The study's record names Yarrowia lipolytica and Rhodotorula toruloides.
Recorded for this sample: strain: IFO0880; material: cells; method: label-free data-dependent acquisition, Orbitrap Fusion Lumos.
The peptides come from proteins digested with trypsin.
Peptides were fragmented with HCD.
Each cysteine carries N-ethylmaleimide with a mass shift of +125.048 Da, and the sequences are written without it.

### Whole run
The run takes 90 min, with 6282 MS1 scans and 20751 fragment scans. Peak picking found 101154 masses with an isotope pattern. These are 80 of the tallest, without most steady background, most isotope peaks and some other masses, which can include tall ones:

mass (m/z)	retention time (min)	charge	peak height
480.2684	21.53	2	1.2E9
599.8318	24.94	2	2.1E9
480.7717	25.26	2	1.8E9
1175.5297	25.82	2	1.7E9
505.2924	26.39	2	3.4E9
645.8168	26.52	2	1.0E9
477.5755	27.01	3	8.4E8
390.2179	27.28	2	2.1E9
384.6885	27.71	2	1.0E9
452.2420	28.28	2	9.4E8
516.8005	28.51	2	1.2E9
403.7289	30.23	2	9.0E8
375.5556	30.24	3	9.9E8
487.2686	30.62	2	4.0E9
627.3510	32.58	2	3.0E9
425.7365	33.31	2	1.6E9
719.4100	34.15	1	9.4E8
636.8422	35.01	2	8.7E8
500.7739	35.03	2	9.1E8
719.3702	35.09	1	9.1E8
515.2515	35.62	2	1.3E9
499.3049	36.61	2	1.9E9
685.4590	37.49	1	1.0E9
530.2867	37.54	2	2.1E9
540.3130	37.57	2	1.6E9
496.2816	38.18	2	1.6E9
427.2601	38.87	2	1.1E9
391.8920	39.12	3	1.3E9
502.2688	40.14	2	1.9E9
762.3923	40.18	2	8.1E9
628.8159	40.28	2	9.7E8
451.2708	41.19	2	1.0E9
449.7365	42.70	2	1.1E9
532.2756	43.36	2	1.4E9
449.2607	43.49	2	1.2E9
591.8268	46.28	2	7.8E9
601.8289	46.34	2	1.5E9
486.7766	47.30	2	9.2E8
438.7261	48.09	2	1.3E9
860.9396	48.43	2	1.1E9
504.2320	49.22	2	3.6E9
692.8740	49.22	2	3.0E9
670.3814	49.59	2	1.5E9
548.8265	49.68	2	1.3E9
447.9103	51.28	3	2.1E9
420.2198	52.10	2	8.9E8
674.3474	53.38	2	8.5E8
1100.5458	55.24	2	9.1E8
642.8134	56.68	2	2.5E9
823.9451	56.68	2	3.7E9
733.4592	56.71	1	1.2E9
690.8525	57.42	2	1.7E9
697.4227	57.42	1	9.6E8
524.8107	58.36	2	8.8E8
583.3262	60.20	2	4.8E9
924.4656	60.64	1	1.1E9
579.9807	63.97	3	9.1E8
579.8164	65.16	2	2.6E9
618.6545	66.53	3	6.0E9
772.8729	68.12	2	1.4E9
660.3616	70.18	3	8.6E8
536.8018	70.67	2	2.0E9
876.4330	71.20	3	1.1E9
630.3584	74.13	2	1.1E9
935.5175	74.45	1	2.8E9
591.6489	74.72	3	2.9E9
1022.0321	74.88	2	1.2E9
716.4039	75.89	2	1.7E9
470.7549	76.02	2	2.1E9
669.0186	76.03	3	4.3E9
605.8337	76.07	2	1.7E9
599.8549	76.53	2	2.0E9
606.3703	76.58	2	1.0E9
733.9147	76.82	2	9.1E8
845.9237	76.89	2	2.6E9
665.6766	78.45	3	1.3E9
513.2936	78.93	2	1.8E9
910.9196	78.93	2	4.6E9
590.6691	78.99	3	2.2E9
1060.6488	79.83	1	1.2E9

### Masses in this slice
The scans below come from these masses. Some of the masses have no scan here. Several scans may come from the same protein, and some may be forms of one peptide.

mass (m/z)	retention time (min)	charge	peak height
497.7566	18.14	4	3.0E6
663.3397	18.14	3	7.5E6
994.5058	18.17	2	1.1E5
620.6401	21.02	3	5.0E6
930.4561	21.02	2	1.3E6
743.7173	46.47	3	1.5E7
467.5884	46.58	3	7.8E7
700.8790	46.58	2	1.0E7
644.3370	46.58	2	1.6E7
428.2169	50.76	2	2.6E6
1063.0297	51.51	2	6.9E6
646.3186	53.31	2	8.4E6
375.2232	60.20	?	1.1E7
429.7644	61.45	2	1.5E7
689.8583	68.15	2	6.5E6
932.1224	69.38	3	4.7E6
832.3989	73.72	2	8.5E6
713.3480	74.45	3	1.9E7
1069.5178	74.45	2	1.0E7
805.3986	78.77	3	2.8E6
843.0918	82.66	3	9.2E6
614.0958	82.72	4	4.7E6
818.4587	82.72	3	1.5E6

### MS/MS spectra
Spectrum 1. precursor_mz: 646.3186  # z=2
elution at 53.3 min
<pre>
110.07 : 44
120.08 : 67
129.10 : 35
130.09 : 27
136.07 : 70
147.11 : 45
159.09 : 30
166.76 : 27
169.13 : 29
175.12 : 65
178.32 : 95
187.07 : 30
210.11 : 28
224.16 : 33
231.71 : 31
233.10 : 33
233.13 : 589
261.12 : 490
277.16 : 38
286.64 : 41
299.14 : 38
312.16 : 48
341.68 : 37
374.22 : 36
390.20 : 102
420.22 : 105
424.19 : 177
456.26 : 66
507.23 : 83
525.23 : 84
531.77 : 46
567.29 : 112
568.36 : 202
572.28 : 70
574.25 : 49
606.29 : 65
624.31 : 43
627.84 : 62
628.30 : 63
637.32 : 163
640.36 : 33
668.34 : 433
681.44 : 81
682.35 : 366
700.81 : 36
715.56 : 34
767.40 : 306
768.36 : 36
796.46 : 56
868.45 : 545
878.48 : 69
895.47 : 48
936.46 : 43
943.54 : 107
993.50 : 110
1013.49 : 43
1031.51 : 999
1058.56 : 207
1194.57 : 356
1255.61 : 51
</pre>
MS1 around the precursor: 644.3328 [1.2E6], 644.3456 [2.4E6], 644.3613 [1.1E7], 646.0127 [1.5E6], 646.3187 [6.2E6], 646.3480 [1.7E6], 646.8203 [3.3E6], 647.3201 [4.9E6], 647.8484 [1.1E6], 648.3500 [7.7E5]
Plausible peptides:
  PYYTVTFGTSR	secure
Peaks accounted for:
120.08 → imm(F)
136.07 → imm(Y)
175.12 → y1
233.13 → a2
261.12 → b2
420.22 → y4
424.19 → b3
507.23 → b4-H2O
525.23 → b4
567.29 → y5
606.29 → b5-H2O
637.32 → precursor-H2O++
668.34 → y6
767.40 → y7
868.45 → y8
1013.49 → y9-H2O
1031.51 → y9
1194.57 → y10

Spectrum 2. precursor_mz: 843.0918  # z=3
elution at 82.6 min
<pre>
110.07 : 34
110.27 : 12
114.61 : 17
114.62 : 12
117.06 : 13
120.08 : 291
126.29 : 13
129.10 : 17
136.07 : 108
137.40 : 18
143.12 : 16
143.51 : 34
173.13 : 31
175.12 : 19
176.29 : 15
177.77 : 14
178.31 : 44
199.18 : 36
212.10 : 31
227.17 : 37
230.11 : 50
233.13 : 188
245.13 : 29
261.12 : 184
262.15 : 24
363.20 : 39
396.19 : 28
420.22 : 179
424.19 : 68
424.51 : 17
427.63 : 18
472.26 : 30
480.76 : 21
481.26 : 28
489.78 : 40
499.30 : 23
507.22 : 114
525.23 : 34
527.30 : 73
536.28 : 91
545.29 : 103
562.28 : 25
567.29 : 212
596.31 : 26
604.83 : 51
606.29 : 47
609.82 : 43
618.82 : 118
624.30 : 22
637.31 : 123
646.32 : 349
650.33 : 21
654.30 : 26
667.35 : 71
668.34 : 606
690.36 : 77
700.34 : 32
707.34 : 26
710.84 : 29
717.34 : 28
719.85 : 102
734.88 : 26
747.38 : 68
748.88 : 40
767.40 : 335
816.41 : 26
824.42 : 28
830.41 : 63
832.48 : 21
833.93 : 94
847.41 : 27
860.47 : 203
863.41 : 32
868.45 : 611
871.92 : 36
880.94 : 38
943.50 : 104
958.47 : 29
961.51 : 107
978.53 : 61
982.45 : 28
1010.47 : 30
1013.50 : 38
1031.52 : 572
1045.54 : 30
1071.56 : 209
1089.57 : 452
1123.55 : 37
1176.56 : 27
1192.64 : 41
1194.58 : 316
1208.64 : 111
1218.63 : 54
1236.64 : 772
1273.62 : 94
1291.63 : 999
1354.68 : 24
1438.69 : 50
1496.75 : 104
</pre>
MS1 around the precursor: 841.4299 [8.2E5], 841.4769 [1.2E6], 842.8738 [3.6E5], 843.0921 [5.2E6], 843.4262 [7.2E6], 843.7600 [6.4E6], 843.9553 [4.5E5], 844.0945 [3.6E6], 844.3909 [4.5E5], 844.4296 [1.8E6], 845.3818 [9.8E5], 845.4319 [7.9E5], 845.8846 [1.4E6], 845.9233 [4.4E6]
Against scan 1, the neutral mass is about 1235.63 Da heavier. The peaks in common include that scan's y1, y4, y5, y6, y7, y8, y9 and y10. Shifted by that mass: that scan's b2 to 1496.75 (b12 here).
Plausible peptides:
  LLYHYGLTQFPYYTVTFGTSR	secure
Peaks accounted for:
110.07 → imm(H)
120.08 → imm(F)
136.07 → imm(Y)
175.12 → y1
199.18 → a2
212.10 → int(TQ-H2O)
227.17 → b2
230.11 → int(TQ)
233.13 → int(PY-CO)
245.13 → y2-NH3
261.12 → int(PY)
262.15 → y2
363.20 → y3
420.22 → y4
424.19 → int(PYY)
472.26 → b8-H2O++
481.26 → b8++
499.30 → a4
525.23 → int(PYYT)
527.30 → b4
536.28 → b9-H2O++
545.29 → b9++
567.29 → y5
609.82 → b10-H2O++
618.82 → b10++
624.30 → int(PYYTV)
637.31 → y11-H2O++
646.32 → y11++
650.33 → y6-H2O
667.35 → b11++
668.34 → y6
690.36 → b5
710.84 → y12-H2O++
719.85 → y12++
747.38 → b6
748.88 → b12++
767.40 → y7
830.41 → b13++
860.47 → b7
868.45 → y8
880.94 → b14++
943.50 → b8-H2O
961.51 → b8
1013.50 → y9-H2O
1031.52 → y9
1071.56 → b9-H2O
1089.57 → b9
1176.56 → y10-H2O
1194.58 → y10
1208.64 → a10
1218.63 → b10-H2O
1236.64 → b10
1273.62 → y11-H2O
1291.63 → y11
1438.69 → y12
1496.75 → b12

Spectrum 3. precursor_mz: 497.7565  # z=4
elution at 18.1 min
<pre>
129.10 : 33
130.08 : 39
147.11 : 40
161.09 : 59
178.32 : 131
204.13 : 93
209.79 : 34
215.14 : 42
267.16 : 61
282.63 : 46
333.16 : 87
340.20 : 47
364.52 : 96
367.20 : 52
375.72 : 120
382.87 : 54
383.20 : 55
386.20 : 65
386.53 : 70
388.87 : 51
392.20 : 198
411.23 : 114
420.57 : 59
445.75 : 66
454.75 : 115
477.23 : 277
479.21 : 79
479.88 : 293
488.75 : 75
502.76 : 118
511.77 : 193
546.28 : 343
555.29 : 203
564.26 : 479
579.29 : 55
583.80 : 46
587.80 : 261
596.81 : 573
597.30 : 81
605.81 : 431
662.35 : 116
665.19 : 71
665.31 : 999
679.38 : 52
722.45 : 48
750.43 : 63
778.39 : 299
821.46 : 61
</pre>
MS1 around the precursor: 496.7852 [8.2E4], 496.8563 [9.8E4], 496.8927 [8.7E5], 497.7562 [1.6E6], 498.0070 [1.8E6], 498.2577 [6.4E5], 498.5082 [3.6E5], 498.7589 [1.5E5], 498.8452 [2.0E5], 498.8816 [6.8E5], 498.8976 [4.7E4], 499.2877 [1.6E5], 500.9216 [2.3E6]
Plausible peptides:
  KRPAPEAASNSTITSGSEGK	secure
Peaks accounted for:
129.10 → y1-H2O
130.08 → y1-NH3
147.11 → y1
204.13 → y2
267.16 → b5-NH3++
282.63 → y6++
333.16 → y7++
340.20 → b6++
367.20 → b7-NH3++
375.72 → b7++
411.23 → b8++
445.75 → b9-H2O++
454.75 → b9++
477.23 → y5
502.76 → b10-H2O++
511.77 → b10++
546.28 → b11-H2O++
555.29 → b11++
564.26 → y6
596.81 → b12-H2O++
597.30 → b12-NH3++
605.81 → b12++
662.35 → b13++
665.31 → y7
679.38 → b6
750.43 → b7
778.39 → y8
821.46 → b8

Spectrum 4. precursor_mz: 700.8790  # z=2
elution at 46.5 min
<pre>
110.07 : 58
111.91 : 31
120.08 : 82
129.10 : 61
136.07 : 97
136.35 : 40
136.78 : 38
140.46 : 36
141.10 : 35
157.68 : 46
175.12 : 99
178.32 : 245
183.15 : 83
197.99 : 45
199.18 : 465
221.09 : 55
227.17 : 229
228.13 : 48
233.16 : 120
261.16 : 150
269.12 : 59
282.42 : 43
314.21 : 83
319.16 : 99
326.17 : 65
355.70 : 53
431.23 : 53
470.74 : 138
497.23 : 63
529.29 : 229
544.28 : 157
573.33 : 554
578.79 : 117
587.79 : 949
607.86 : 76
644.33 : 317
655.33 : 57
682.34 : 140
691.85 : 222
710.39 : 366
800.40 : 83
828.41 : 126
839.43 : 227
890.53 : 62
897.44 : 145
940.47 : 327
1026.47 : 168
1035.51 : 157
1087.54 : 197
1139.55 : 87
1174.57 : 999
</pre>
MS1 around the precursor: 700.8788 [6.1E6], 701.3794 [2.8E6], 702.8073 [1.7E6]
Plausible peptides:
  IISFTEHPSTIR	secure
Peaks accounted for:
110.07 → imm(H)
120.08 → imm(F)
175.12 → y1
199.18 → a2
227.17 → b2
314.21 → b3
355.70 → y6++
470.74 → y8++
544.28 → y9++
573.33 → y5
578.79 → y10-H2O++
587.79 → y10++
644.33 → y11++
710.39 → y6
828.41 → b7
839.43 → y7
940.47 → y8
1087.54 → y9
1174.57 → y10

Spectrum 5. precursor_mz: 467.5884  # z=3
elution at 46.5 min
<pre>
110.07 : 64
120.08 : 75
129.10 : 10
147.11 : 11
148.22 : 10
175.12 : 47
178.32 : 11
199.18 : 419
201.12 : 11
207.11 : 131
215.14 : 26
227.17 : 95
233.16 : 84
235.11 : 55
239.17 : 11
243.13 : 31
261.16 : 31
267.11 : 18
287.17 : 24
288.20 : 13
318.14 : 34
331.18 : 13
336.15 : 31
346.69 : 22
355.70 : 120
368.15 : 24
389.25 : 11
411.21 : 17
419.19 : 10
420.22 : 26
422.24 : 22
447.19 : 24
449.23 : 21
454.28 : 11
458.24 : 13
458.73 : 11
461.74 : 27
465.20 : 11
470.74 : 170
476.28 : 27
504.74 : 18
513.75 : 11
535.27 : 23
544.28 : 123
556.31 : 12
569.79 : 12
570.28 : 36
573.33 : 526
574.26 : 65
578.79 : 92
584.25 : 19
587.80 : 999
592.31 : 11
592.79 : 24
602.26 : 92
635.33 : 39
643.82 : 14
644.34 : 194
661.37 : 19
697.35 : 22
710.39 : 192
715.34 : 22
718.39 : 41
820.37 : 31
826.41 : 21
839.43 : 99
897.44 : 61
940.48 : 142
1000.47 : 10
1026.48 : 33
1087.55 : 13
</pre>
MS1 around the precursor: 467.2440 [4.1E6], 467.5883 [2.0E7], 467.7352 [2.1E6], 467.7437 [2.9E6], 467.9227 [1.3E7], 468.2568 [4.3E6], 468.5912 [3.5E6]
The same neutral mass as scan 4, at another charge and at about the same time. Recurring here: scan 4's y6++, y7, y8, y8++, y9, y9++, y10++ and y11++.
Plausible peptides:
  IISFTEHPSTIR	secure
Peaks accounted for:
110.07 → imm(H)
120.08 → imm(F)
175.12 → y1
199.18 → a2
201.12 → int(IS)
207.11 → int(SF-CO)
215.14 → int(TI)
227.17 → b2
235.11 → int(SF)
267.11 → int(EH)
287.17 → y5++
288.20 → y2
318.14 → int(SFT-H2O)
336.15 → int(SFT)
346.69 → y6-H2O++
355.70 → y6++
368.15 → int(TEH)
389.25 → y3
411.21 → y7-H2O++
420.22 → y7++
461.74 → y8-H2O++
465.20 → int(SFTE)
470.74 → y8++
476.28 → y4
535.27 → y9-H2O++
544.28 → y9++
556.31 → y5-NH3
573.33 → y5
578.79 → y10-H2O++
587.80 → y10++
635.33 → y11-H2O++
644.34 → y11++
710.39 → y6
839.43 → y7
940.48 → y8
1087.55 → y9

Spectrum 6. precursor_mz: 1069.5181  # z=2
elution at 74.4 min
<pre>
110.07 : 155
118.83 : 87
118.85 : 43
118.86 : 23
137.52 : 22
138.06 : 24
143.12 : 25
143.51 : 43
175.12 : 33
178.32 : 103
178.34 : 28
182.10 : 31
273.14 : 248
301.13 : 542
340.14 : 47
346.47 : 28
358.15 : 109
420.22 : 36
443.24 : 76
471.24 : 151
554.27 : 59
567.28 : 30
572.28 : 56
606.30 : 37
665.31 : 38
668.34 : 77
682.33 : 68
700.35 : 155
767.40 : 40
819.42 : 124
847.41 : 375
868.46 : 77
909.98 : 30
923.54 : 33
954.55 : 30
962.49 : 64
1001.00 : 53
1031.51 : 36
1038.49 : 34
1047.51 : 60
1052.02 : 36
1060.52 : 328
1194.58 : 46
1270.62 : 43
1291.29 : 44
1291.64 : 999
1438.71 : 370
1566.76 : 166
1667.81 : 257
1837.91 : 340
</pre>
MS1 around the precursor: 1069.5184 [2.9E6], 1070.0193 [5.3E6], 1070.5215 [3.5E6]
Compared with scan 2, the neutral mass is about 389.23 Da lighter. The peaks in common include scan 2's y5, y6, y7, y8, y9, y10, y11 and y12. Moved by the same mass: that scan's b5 to 301.13 (b2 here), b6 to 358.15 (b3 here), b7 to 471.24 (b4 here), b8 to 572.28 (b5 here), b9 to 700.35 (b6 here).
Plausible peptides:
  HYGLTQFPYYTVTFGTSR	secure
Peaks accounted for:
110.07 → imm(H)
175.12 → y1
273.14 → a2
301.13 → b2
340.14 → b3-H2O
358.15 → b3
420.22 → y4
443.24 → a4
471.24 → b4
554.27 → b9++
567.28 → y5
572.28 → b5
668.34 → y6
682.33 → b6-H2O
700.35 → b6
767.40 → y7
819.42 → a7
847.41 → b7
868.46 → y8
1001.00 → y17++
1031.51 → y9
1060.52 → precursor-H2O++
1194.58 → y10
1291.64 → y11
1438.71 → y12
1566.76 → y13
1667.81 → y14
1837.91 → y16

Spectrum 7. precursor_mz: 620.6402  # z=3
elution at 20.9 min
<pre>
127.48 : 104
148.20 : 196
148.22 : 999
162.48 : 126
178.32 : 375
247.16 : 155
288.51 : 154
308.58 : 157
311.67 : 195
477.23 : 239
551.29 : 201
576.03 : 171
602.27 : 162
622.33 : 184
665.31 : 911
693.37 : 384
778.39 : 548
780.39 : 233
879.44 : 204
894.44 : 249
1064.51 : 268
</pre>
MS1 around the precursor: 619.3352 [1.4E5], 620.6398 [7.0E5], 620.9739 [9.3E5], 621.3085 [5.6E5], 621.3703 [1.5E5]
Relative to scan 3, the neutral mass is about 128.10 Da lighter. Recurring here: that scan's y5, y7 and y8. Shifted by that mass, divided by the ion's charge: that scan's b6 to 551.29 (b5 here), b7 to 622.33 (b6 here), b7++ to 311.67 (b6++ here), b8 to 693.37 (b7 here).
Plausible peptides:
  RPAPEAASNSTITSGSEGK	secure
Peaks accounted for:
311.67 → b6++
477.23 → y5
551.29 → b5
622.33 → b6
665.31 → y7
693.37 → b7
778.39 → y8
780.39 → b8
879.44 → y9
894.44 → b9
1064.51 → b11-H2O

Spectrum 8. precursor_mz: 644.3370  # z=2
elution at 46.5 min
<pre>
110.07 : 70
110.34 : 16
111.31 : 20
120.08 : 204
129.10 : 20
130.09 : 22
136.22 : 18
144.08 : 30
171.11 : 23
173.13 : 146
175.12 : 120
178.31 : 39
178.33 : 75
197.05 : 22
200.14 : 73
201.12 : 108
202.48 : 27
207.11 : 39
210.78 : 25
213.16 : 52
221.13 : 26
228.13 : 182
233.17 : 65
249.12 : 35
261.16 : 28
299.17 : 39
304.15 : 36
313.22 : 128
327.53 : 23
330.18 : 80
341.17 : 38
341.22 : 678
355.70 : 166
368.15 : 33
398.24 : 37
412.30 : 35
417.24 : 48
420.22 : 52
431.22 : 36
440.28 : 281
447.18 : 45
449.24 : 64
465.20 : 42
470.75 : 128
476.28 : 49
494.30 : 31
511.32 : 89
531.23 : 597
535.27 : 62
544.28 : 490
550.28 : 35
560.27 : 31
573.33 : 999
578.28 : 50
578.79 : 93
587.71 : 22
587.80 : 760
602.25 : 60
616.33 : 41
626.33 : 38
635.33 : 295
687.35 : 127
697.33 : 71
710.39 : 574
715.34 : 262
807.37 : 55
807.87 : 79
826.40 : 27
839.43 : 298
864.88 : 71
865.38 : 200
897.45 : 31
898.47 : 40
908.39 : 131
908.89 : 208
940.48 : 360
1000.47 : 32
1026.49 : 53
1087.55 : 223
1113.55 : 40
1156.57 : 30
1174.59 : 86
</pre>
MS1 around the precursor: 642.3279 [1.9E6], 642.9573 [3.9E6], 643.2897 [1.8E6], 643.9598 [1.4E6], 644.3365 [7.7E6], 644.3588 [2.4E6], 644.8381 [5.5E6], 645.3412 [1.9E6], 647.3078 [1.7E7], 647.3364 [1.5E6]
Against scan 5, the neutral mass is about 113.08 Da lighter. The two peak together, so the shorter may have broken off the longer in the ion source. Recurring here: scan 5's y6++, y7, y7++, y8, y8++, y9, y9++ and y10++.
Plausible peptides:
  ISFTEHPSTIR	secure
Peaks accounted for:
110.07 → imm(H)
120.08 → imm(F)
173.13 → a2
175.12 → y1
201.12 → b2
221.13 → int(FT-CO)
249.12 → int(FT)
330.18 → b3-H2O
355.70 → y6++
368.15 → int(TEH)
420.22 → y7++
431.22 → b4-H2O
449.24 → b4
465.20 → int(SFTE)
470.75 → y8++
476.28 → y4
535.27 → y9-H2O++
544.28 → y9++
560.27 → b5-H2O
573.33 → y5
578.28 → b5
578.79 → y10-H2O++
587.80 → y10++
635.33 → precursor-H2O++
687.35 → a6
697.33 → b6-H2O
710.39 → y6
715.34 → b6
839.43 → y7
940.48 → y8
1000.47 → b9
1087.55 → y9
1113.55 → b10
1156.57 → y10-H2O
1174.59 → y10

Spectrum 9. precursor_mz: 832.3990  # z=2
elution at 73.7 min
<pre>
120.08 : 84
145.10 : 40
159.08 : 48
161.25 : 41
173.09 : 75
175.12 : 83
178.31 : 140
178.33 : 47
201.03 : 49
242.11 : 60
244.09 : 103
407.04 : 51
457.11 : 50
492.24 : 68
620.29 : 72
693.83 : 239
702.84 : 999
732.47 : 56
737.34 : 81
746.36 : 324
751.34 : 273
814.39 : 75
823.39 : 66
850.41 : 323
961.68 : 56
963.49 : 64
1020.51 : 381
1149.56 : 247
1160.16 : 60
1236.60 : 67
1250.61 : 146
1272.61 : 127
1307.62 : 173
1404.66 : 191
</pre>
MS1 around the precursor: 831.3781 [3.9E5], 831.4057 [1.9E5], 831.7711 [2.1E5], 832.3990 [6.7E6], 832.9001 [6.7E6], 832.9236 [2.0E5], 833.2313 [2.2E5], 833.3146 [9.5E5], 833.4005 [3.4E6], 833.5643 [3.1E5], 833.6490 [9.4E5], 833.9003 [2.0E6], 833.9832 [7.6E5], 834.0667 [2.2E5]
Plausible peptides:
  TASPGTEGLVMQMWR	secure
Peaks accounted for:
145.10 → a2
159.08 → int(AS)
173.09 → b2
175.12 → y1
242.11 → b3-H2O
492.24 → y3
620.29 → y4
693.83 → y12-H2O++
702.84 → y12++
737.34 → y13-H2O++
746.36 → y13++
751.34 → y5
814.39 → b9
823.39 → precursor-H2O++
850.41 → y6
963.49 → y7
1020.51 → y8
1149.56 → y9
1250.61 → y10
1307.62 → y11
1404.66 → y12

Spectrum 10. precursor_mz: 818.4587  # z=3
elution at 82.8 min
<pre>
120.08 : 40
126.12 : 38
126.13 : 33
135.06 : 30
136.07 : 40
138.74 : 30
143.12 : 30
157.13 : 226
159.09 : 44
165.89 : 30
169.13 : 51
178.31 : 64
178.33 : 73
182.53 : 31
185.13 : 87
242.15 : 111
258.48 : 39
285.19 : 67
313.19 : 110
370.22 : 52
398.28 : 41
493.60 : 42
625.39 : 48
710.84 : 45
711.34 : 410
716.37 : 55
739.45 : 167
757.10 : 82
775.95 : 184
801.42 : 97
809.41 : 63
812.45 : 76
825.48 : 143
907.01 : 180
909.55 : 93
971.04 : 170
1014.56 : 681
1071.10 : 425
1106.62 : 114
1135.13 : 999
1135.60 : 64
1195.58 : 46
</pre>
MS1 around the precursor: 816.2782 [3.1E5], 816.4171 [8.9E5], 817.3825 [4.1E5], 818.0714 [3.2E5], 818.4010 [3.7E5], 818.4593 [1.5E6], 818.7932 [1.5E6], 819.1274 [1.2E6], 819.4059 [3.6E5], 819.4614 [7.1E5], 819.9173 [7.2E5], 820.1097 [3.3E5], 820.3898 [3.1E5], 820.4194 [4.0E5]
Plausible peptides:
  AIGALSQYVWDRALGLPIERPK	secure
Peaks accounted for:
136.07 → imm(Y)
157.13 → a2
159.09 → imm(W)
185.13 → b2
242.15 → b3
285.19 → a4
313.19 → b4
370.22 → y6++
625.39 → y11++
716.37 → b13++
739.45 → y6
775.95 → y13++
801.42 → b15++
812.45 → precursor-H2O+++
825.48 → y14++
907.01 → y15++
909.55 → y8
971.04 → y16++
1014.56 → y17++
1071.10 → y18++
1106.62 → y19++
1135.13 → y20++

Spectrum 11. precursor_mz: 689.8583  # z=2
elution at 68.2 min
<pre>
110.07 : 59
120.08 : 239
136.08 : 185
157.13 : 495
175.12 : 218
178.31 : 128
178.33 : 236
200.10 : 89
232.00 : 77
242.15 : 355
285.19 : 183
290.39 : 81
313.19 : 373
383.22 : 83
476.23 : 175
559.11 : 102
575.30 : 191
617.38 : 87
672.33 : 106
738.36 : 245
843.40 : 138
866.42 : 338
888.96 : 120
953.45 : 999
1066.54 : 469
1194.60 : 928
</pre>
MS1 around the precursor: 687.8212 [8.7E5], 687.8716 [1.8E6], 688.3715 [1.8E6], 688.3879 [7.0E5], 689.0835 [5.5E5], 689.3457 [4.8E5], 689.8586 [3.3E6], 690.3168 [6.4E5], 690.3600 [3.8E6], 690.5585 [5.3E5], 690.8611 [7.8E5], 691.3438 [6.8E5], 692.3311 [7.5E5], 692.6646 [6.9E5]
Plausible peptides:
  AIGALSQYVWDR	secure
Peaks accounted for:
136.08 → imm(Y)
157.13 → a2
175.12 → y1
242.15 → b3
285.19 → a4
313.19 → b4
476.23 → y3
575.30 → y4
738.36 → y5
866.42 → y6
953.45 → y7
1066.54 → y8
1194.60 → y10

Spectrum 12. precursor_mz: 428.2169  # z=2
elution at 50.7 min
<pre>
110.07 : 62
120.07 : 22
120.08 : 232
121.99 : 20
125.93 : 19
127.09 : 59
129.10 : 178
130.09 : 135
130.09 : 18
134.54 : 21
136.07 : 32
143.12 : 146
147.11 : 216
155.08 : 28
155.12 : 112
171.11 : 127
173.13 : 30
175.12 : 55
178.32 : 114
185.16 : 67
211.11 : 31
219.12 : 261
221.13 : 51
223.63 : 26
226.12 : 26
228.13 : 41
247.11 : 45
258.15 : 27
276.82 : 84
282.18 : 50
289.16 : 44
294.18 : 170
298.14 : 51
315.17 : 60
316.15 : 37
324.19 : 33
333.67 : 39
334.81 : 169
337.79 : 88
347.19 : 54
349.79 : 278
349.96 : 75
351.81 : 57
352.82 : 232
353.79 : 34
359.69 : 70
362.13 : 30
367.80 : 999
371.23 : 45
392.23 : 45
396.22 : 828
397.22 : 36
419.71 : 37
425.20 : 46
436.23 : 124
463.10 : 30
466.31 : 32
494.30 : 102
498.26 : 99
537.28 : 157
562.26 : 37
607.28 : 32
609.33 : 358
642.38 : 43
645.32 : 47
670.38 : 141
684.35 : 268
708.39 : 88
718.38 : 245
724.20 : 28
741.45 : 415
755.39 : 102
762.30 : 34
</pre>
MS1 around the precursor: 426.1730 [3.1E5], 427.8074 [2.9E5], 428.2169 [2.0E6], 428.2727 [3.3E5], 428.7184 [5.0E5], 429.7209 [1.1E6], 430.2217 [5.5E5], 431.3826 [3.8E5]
Plausible peptides:
  M(+15.99)VDSLFK	secure
Peaks accounted for:
120.08 → imm(F)
129.10 → y1-H2O
130.09 → y1-NH3
147.11 → y1
219.12 → a2
247.11 → b2
294.18 → y2
298.14 → b3-CH4SO
362.13 → b3
396.22 → precursor-CH4SO++
419.71 → precursor-NH3++
494.30 → y4
498.26 → b5-CH4SO
562.26 → b5
609.33 → y5
645.32 → b6-CH4SO
708.39 → y6
Further peaks fit a co-eluting peptide: VAFTFGGR (2+), giving b2 171.11, y1 175.12, y3 289.16, y4 436.23, y5 537.28, y6 684.35

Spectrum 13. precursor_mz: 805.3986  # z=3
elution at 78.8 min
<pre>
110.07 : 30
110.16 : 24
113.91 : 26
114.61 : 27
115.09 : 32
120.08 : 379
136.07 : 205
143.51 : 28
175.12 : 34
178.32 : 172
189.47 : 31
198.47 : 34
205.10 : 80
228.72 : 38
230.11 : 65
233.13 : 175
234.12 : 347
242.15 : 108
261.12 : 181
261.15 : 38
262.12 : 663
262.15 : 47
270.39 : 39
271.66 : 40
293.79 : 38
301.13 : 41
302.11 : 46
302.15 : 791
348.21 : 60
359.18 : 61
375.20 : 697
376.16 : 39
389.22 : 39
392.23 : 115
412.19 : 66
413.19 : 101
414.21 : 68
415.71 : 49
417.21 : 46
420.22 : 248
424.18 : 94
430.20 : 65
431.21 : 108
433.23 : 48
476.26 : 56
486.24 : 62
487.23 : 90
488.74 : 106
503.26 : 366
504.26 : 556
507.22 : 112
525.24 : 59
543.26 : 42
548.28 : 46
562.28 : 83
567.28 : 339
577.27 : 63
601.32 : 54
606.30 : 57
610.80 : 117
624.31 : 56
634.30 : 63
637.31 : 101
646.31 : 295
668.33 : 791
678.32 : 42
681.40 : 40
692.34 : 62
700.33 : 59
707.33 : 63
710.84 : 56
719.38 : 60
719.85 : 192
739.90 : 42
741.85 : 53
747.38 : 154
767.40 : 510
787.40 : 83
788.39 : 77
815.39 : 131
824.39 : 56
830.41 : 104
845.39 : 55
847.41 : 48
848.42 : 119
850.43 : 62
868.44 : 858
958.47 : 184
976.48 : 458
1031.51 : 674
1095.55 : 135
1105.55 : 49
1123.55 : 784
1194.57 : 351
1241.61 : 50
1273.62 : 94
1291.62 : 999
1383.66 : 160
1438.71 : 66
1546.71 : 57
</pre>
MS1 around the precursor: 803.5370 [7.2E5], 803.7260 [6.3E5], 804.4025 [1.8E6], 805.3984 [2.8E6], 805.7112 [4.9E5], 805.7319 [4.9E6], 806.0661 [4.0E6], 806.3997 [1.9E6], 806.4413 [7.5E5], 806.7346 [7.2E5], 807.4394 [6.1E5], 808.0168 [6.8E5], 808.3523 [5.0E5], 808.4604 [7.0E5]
Compared with scan 2, this peptide measures about 113.08 Da lighter. Shared peaks include that scan's y6, y7, y8, y9, y10, y11, y11++ and y12++. Moved by the same mass: scan 2's b5 to 577.27 (b4 here), b6 to 634.30 (b5 here), b7 to 747.38 (b6 here), b8 to 848.42 (b7 here), b9 to 976.48 (b8 here).
Plausible peptides:
  LYHYGLTQFPYYTVTFGTSR	secure
Peaks accounted for:
110.07 → imm(H)
120.08 → imm(F)
136.07 → imm(Y)
175.12 → y1
205.10 → int(FG)
230.11 → int(TQ)
233.13 → int(PY-CO)
261.12 → int(PY)
262.15 → y2
375.20 → y7-H2O++
415.71 → b7-H2O++
420.22 → y4
424.18 → int(PYY)
488.74 → b8++
562.28 → b9++
567.28 → y5
577.27 → b4
606.30 → a5
610.80 → b10++
634.30 → b5
637.31 → y11-H2O++
646.31 → y11++
668.33 → y6
692.34 → b11++
710.84 → y12-H2O++
719.38 → a6
719.85 → y12++
747.38 → b6
767.40 → y7
815.39 → b13-H2O++
824.39 → b13++
830.41 → b7-H2O
848.42 → b7
850.43 → y8-H2O
868.44 → y8
958.47 → b8-H2O
976.48 → b8
1031.51 → y9
1095.55 → a9
1105.55 → b9-H2O
1123.55 → b9
1194.57 → y10
1273.62 → y11-H2O
1291.62 → y11
1383.66 → b11
1546.71 → b12

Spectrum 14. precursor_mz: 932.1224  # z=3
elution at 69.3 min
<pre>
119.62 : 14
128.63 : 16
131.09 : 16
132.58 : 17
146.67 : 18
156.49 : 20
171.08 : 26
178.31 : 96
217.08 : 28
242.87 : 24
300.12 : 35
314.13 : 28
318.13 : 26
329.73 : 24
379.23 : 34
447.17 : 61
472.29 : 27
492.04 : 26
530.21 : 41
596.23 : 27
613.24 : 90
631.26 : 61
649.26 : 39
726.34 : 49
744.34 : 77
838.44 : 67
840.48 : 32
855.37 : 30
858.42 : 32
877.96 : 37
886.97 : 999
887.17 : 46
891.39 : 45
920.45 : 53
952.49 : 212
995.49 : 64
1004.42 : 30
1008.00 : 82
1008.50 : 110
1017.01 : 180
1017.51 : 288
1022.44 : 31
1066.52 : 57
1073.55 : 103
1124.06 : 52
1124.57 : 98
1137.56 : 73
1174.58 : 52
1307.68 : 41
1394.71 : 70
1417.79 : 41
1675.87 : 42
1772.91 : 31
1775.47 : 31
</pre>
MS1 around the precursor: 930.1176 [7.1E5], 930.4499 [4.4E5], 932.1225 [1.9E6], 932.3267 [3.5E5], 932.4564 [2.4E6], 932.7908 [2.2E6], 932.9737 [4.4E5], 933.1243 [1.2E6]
Plausible peptides:
  TSEETTIEMPPLASGIAAHEEGAPVTR	secure
Peaks accounted for:
171.08 → b2-H2O
217.08 → int(SE)
300.12 → b3-H2O
318.13 → b3
379.23 → int(PPLA)
447.17 → b4
472.29 → y4
530.21 → b5-H2O
631.26 → b6-H2O
649.26 → b6
744.34 → b7-H2O
838.44 → y17++
858.42 → y8
877.96 → y18-H2O++
886.97 → y18++
891.39 → b8
952.49 → y19++
995.49 → y9
1004.42 → b9-H2O
1008.00 → y20-H2O++
1008.50 → y20-NH3++
1017.01 → y20++
1017.51 → y20++ isotope
1022.44 → b9
1066.52 → y10
1073.55 → y21++
1124.06 → y22++
1124.57 → y22++ isotope
1137.56 → y11
1174.58 → y23++
1307.68 → y13
1394.71 → y14
1675.87 → y17
1772.91 → y18

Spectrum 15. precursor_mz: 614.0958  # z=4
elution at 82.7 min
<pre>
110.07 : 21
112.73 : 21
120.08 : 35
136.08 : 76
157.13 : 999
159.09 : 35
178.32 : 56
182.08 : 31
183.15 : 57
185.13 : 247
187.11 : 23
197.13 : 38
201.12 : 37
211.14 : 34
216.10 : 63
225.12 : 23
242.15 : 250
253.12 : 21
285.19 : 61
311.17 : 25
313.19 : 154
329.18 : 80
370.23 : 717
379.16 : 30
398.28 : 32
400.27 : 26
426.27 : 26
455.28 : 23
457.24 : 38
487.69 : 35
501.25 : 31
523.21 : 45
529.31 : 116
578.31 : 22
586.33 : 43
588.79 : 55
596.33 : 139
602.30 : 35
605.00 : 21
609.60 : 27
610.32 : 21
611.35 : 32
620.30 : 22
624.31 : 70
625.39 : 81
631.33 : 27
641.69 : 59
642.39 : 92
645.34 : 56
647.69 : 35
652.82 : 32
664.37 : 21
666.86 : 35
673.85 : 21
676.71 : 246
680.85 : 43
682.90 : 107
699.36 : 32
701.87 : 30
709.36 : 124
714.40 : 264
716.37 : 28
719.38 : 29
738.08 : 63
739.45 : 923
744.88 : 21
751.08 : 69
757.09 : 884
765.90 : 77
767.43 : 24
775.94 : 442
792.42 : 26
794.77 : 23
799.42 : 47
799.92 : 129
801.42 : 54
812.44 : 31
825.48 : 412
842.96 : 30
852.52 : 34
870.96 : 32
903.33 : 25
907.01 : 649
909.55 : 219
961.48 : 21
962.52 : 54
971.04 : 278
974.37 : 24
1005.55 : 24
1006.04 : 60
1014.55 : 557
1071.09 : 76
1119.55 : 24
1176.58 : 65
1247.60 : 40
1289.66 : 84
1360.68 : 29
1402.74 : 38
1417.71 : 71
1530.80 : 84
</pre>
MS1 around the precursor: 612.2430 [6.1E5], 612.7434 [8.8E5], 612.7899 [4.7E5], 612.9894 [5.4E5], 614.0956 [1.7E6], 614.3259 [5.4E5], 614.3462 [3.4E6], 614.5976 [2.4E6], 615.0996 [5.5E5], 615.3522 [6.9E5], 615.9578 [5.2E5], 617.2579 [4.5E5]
Same neutral mass as scan 10, in a different charge state and at about the same time. Recurring here: that scan's y8, y11++, y13++, y14++, y15++, y16++, y17++ and y18++.
Plausible peptides:
  AIGALSQYVWDRALGLPIERPK	secure
Peaks accounted for:
136.08 → imm(Y)
157.13 → a2
159.09 → imm(W)
183.15 → int(LP-CO)
185.13 → b2
201.12 → int(LS)
211.14 → int(LP)
216.10 → int(SQ)
242.15 → b3
285.19 → a4
311.17 → int(LSQ-H2O)
313.19 → b4
329.18 → int(LSQ)
370.23 → y6++
379.16 → int(SQY)
398.28 → a5
400.27 → y3
426.27 → b5
455.28 → y8++
529.31 → y4
605.00 → y15+++
609.60 → precursor-H2O++++
625.39 → y11++
642.39 → y5
647.69 → y16+++
676.71 → y17+++
680.85 → b12++
682.90 → y12++
714.40 → y18+++
716.37 → b13++
738.08 → y19+++
739.45 → y6
757.09 → y20+++
767.43 → y13-NH3++
775.94 → y13++
792.42 → b15-H2O++
794.77 → y21+++
801.42 → b15++
825.48 → y14++
852.52 → y7
907.01 → y15++
909.55 → y8
962.52 → y16-NH3++
971.04 → y16++
1005.55 → y17-H2O++
1006.04 → y17-NH3++
1014.55 → y17++
1071.09 → y18++

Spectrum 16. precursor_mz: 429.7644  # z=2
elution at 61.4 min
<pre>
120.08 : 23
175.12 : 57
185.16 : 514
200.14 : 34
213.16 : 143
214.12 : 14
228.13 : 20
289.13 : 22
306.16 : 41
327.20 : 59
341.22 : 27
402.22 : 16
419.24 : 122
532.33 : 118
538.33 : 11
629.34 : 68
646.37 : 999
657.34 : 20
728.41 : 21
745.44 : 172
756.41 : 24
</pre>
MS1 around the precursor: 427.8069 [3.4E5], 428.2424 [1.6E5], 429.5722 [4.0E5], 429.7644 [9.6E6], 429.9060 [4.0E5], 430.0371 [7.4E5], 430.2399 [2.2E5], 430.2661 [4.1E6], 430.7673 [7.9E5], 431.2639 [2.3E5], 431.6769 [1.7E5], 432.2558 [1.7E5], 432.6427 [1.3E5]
Plausible peptides:
  LVNLLMR	secure
Peaks accounted for:
175.12 → y1
185.16 → a2
200.14 → int(NL-CO)
213.16 → b2
214.12 → int(VN)
228.13 → int(NL)
289.13 → y2-NH3
306.16 → y2
327.20 → b3
341.22 → int(NLL)
402.22 → y3-NH3
419.24 → y3
532.33 → y4
629.34 → y5-NH3
646.37 → y5
728.41 → y6-NH3
745.44 → y6

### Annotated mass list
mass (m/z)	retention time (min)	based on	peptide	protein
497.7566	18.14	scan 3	KRPAPEAASNSTITSGSEGK	BY PROTMAP: gi|472584252|gb|EMS21858.1| RNase P subunit p30 family protein [Rhodosporidium toruloides NP11] gi|647394423|emb|CDR35652.1| RHTO0S01e04104g1_1 [Rhodosporidium toruloides] (A0A0K3CLA7)
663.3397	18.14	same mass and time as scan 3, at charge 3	KRPAPEAASNSTITSGSEGK	BY PROTMAP: gi|472584252|gb|EMS21858.1| RNase P subunit p30 family protein [Rhodosporidium toruloides NP11] gi|647394423|emb|CDR35652.1| RHTO0S01e04104g1_1 [Rhodosporidium toruloides] (A0A0K3CLA7)
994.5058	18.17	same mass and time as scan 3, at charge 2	KRPAPEAASNSTITSGSEGK	BY PROTMAP: gi|472584252|gb|EMS21858.1| RNase P subunit p30 family protein [Rhodosporidium toruloides NP11] gi|647394423|emb|CDR35652.1| RHTO0S01e04104g1_1 [Rhodosporidium toruloides] (A0A0K3CLA7)
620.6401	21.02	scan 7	RPAPEAASNSTITSGSEGK	BY PROTMAP: gi|472584252|gb|EMS21858.1| RNase P subunit p30 family protein [Rhodosporidium toruloides NP11] gi|647394423|emb|CDR35652.1| RHTO0S01e04104g1_1 [Rhodosporidium toruloides] (A0A0K3CLA7)
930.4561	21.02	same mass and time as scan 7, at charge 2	RPAPEAASNSTITSGSEGK	BY PROTMAP: gi|472584252|gb|EMS21858.1| RNase P subunit p30 family protein [Rhodosporidium toruloides NP11] gi|647394423|emb|CDR35652.1| RHTO0S01e04104g1_1 [Rhodosporidium toruloides] (A0A0K3CLA7)
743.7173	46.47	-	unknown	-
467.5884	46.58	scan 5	IISFTEHPSTIR	Protein HGH1 homolog (A0A0K3CE18)
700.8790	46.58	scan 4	IISFTEHPSTIR	Protein HGH1 homolog (A0A0K3CE18)
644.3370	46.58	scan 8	ISFTEHPSTIR	Protein HGH1 homolog (A0A0K3CE18)
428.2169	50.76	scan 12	M(+15.99)VDSLFK	Citrate synthase (A0A0K3CN89)
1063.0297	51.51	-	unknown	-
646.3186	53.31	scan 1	PYYTVTFGTSR	Citrate synthase (A0A0K3CN89)
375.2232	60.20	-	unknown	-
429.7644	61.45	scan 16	LVNLLMR	Protein HGH1 homolog (A0A0K3CE18)
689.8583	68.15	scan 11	AIGALSQYVWDR	Citrate synthase (A0A0K3CN89)
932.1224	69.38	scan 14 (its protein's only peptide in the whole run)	TSEETTIEMPPLASGIAAHEEGAPVTR	RHTO0S19e02740g1_1 (A0A061BFG7) (rests on one peptide)
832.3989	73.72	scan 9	TASPGTEGLVMQMWR	BY PROTMAP: gi|472584252|gb|EMS21858.1| RNase P subunit p30 family protein [Rhodosporidium toruloides NP11] gi|647394423|emb|CDR35652.1| RHTO0S01e04104g1_1 [Rhodosporidium toruloides] (A0A0K3CLA7)
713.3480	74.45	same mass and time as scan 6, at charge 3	HYGLTQFPYYTVTFGTSR	Citrate synthase (A0A0K3CN89)
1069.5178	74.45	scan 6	HYGLTQFPYYTVTFGTSR	Citrate synthase (A0A0K3CN89)
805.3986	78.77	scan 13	LYHYGLTQFPYYTVTFGTSR	Citrate synthase (A0A0K3CN89)
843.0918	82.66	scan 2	LLYHYGLTQFPYYTVTFGTSR	Citrate synthase (A0A0K3CN89)
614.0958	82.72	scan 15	AIGALSQYVWDRALGLPIERPK	Citrate synthase (A0A0K3CN89)
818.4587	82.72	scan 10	AIGALSQYVWDRALGLPIERPK	Citrate synthase (A0A0K3CN89)

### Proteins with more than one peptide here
- Scans 1, 2, 6, 10, 11, 12, 13 and 15: 7 peptides of Citrate synthase (FGENESH: predicted gene_15.241, A0A0K3CN89). These scans cover residues 371-377 and 403-445 of its 457 residues.
- Scans 3, 7 and 9: 3 peptides of BY PROTMAP: gi|472584252|gb|EMS21858.1| RNase P subunit p30 family protein [Rhodosporidium toruloides NP11] gi|647394423|emb|CDR35652.1| RHTO0S01e04104g1_1 [Rhodosporidium toruloides] (FGENESH: predicted gene_10.175, A0A0K3CLA7). These scans cover residues 106-120 and 345-364 of its 375 residues.
- Scans 4, 5, 8 and 16: 3 peptides of Protein HGH1 homolog (FGENESH: predicted gene_2.451, A0A0K3CE18). These scans cover residues 214-225 and 352-358 of its 447 residues.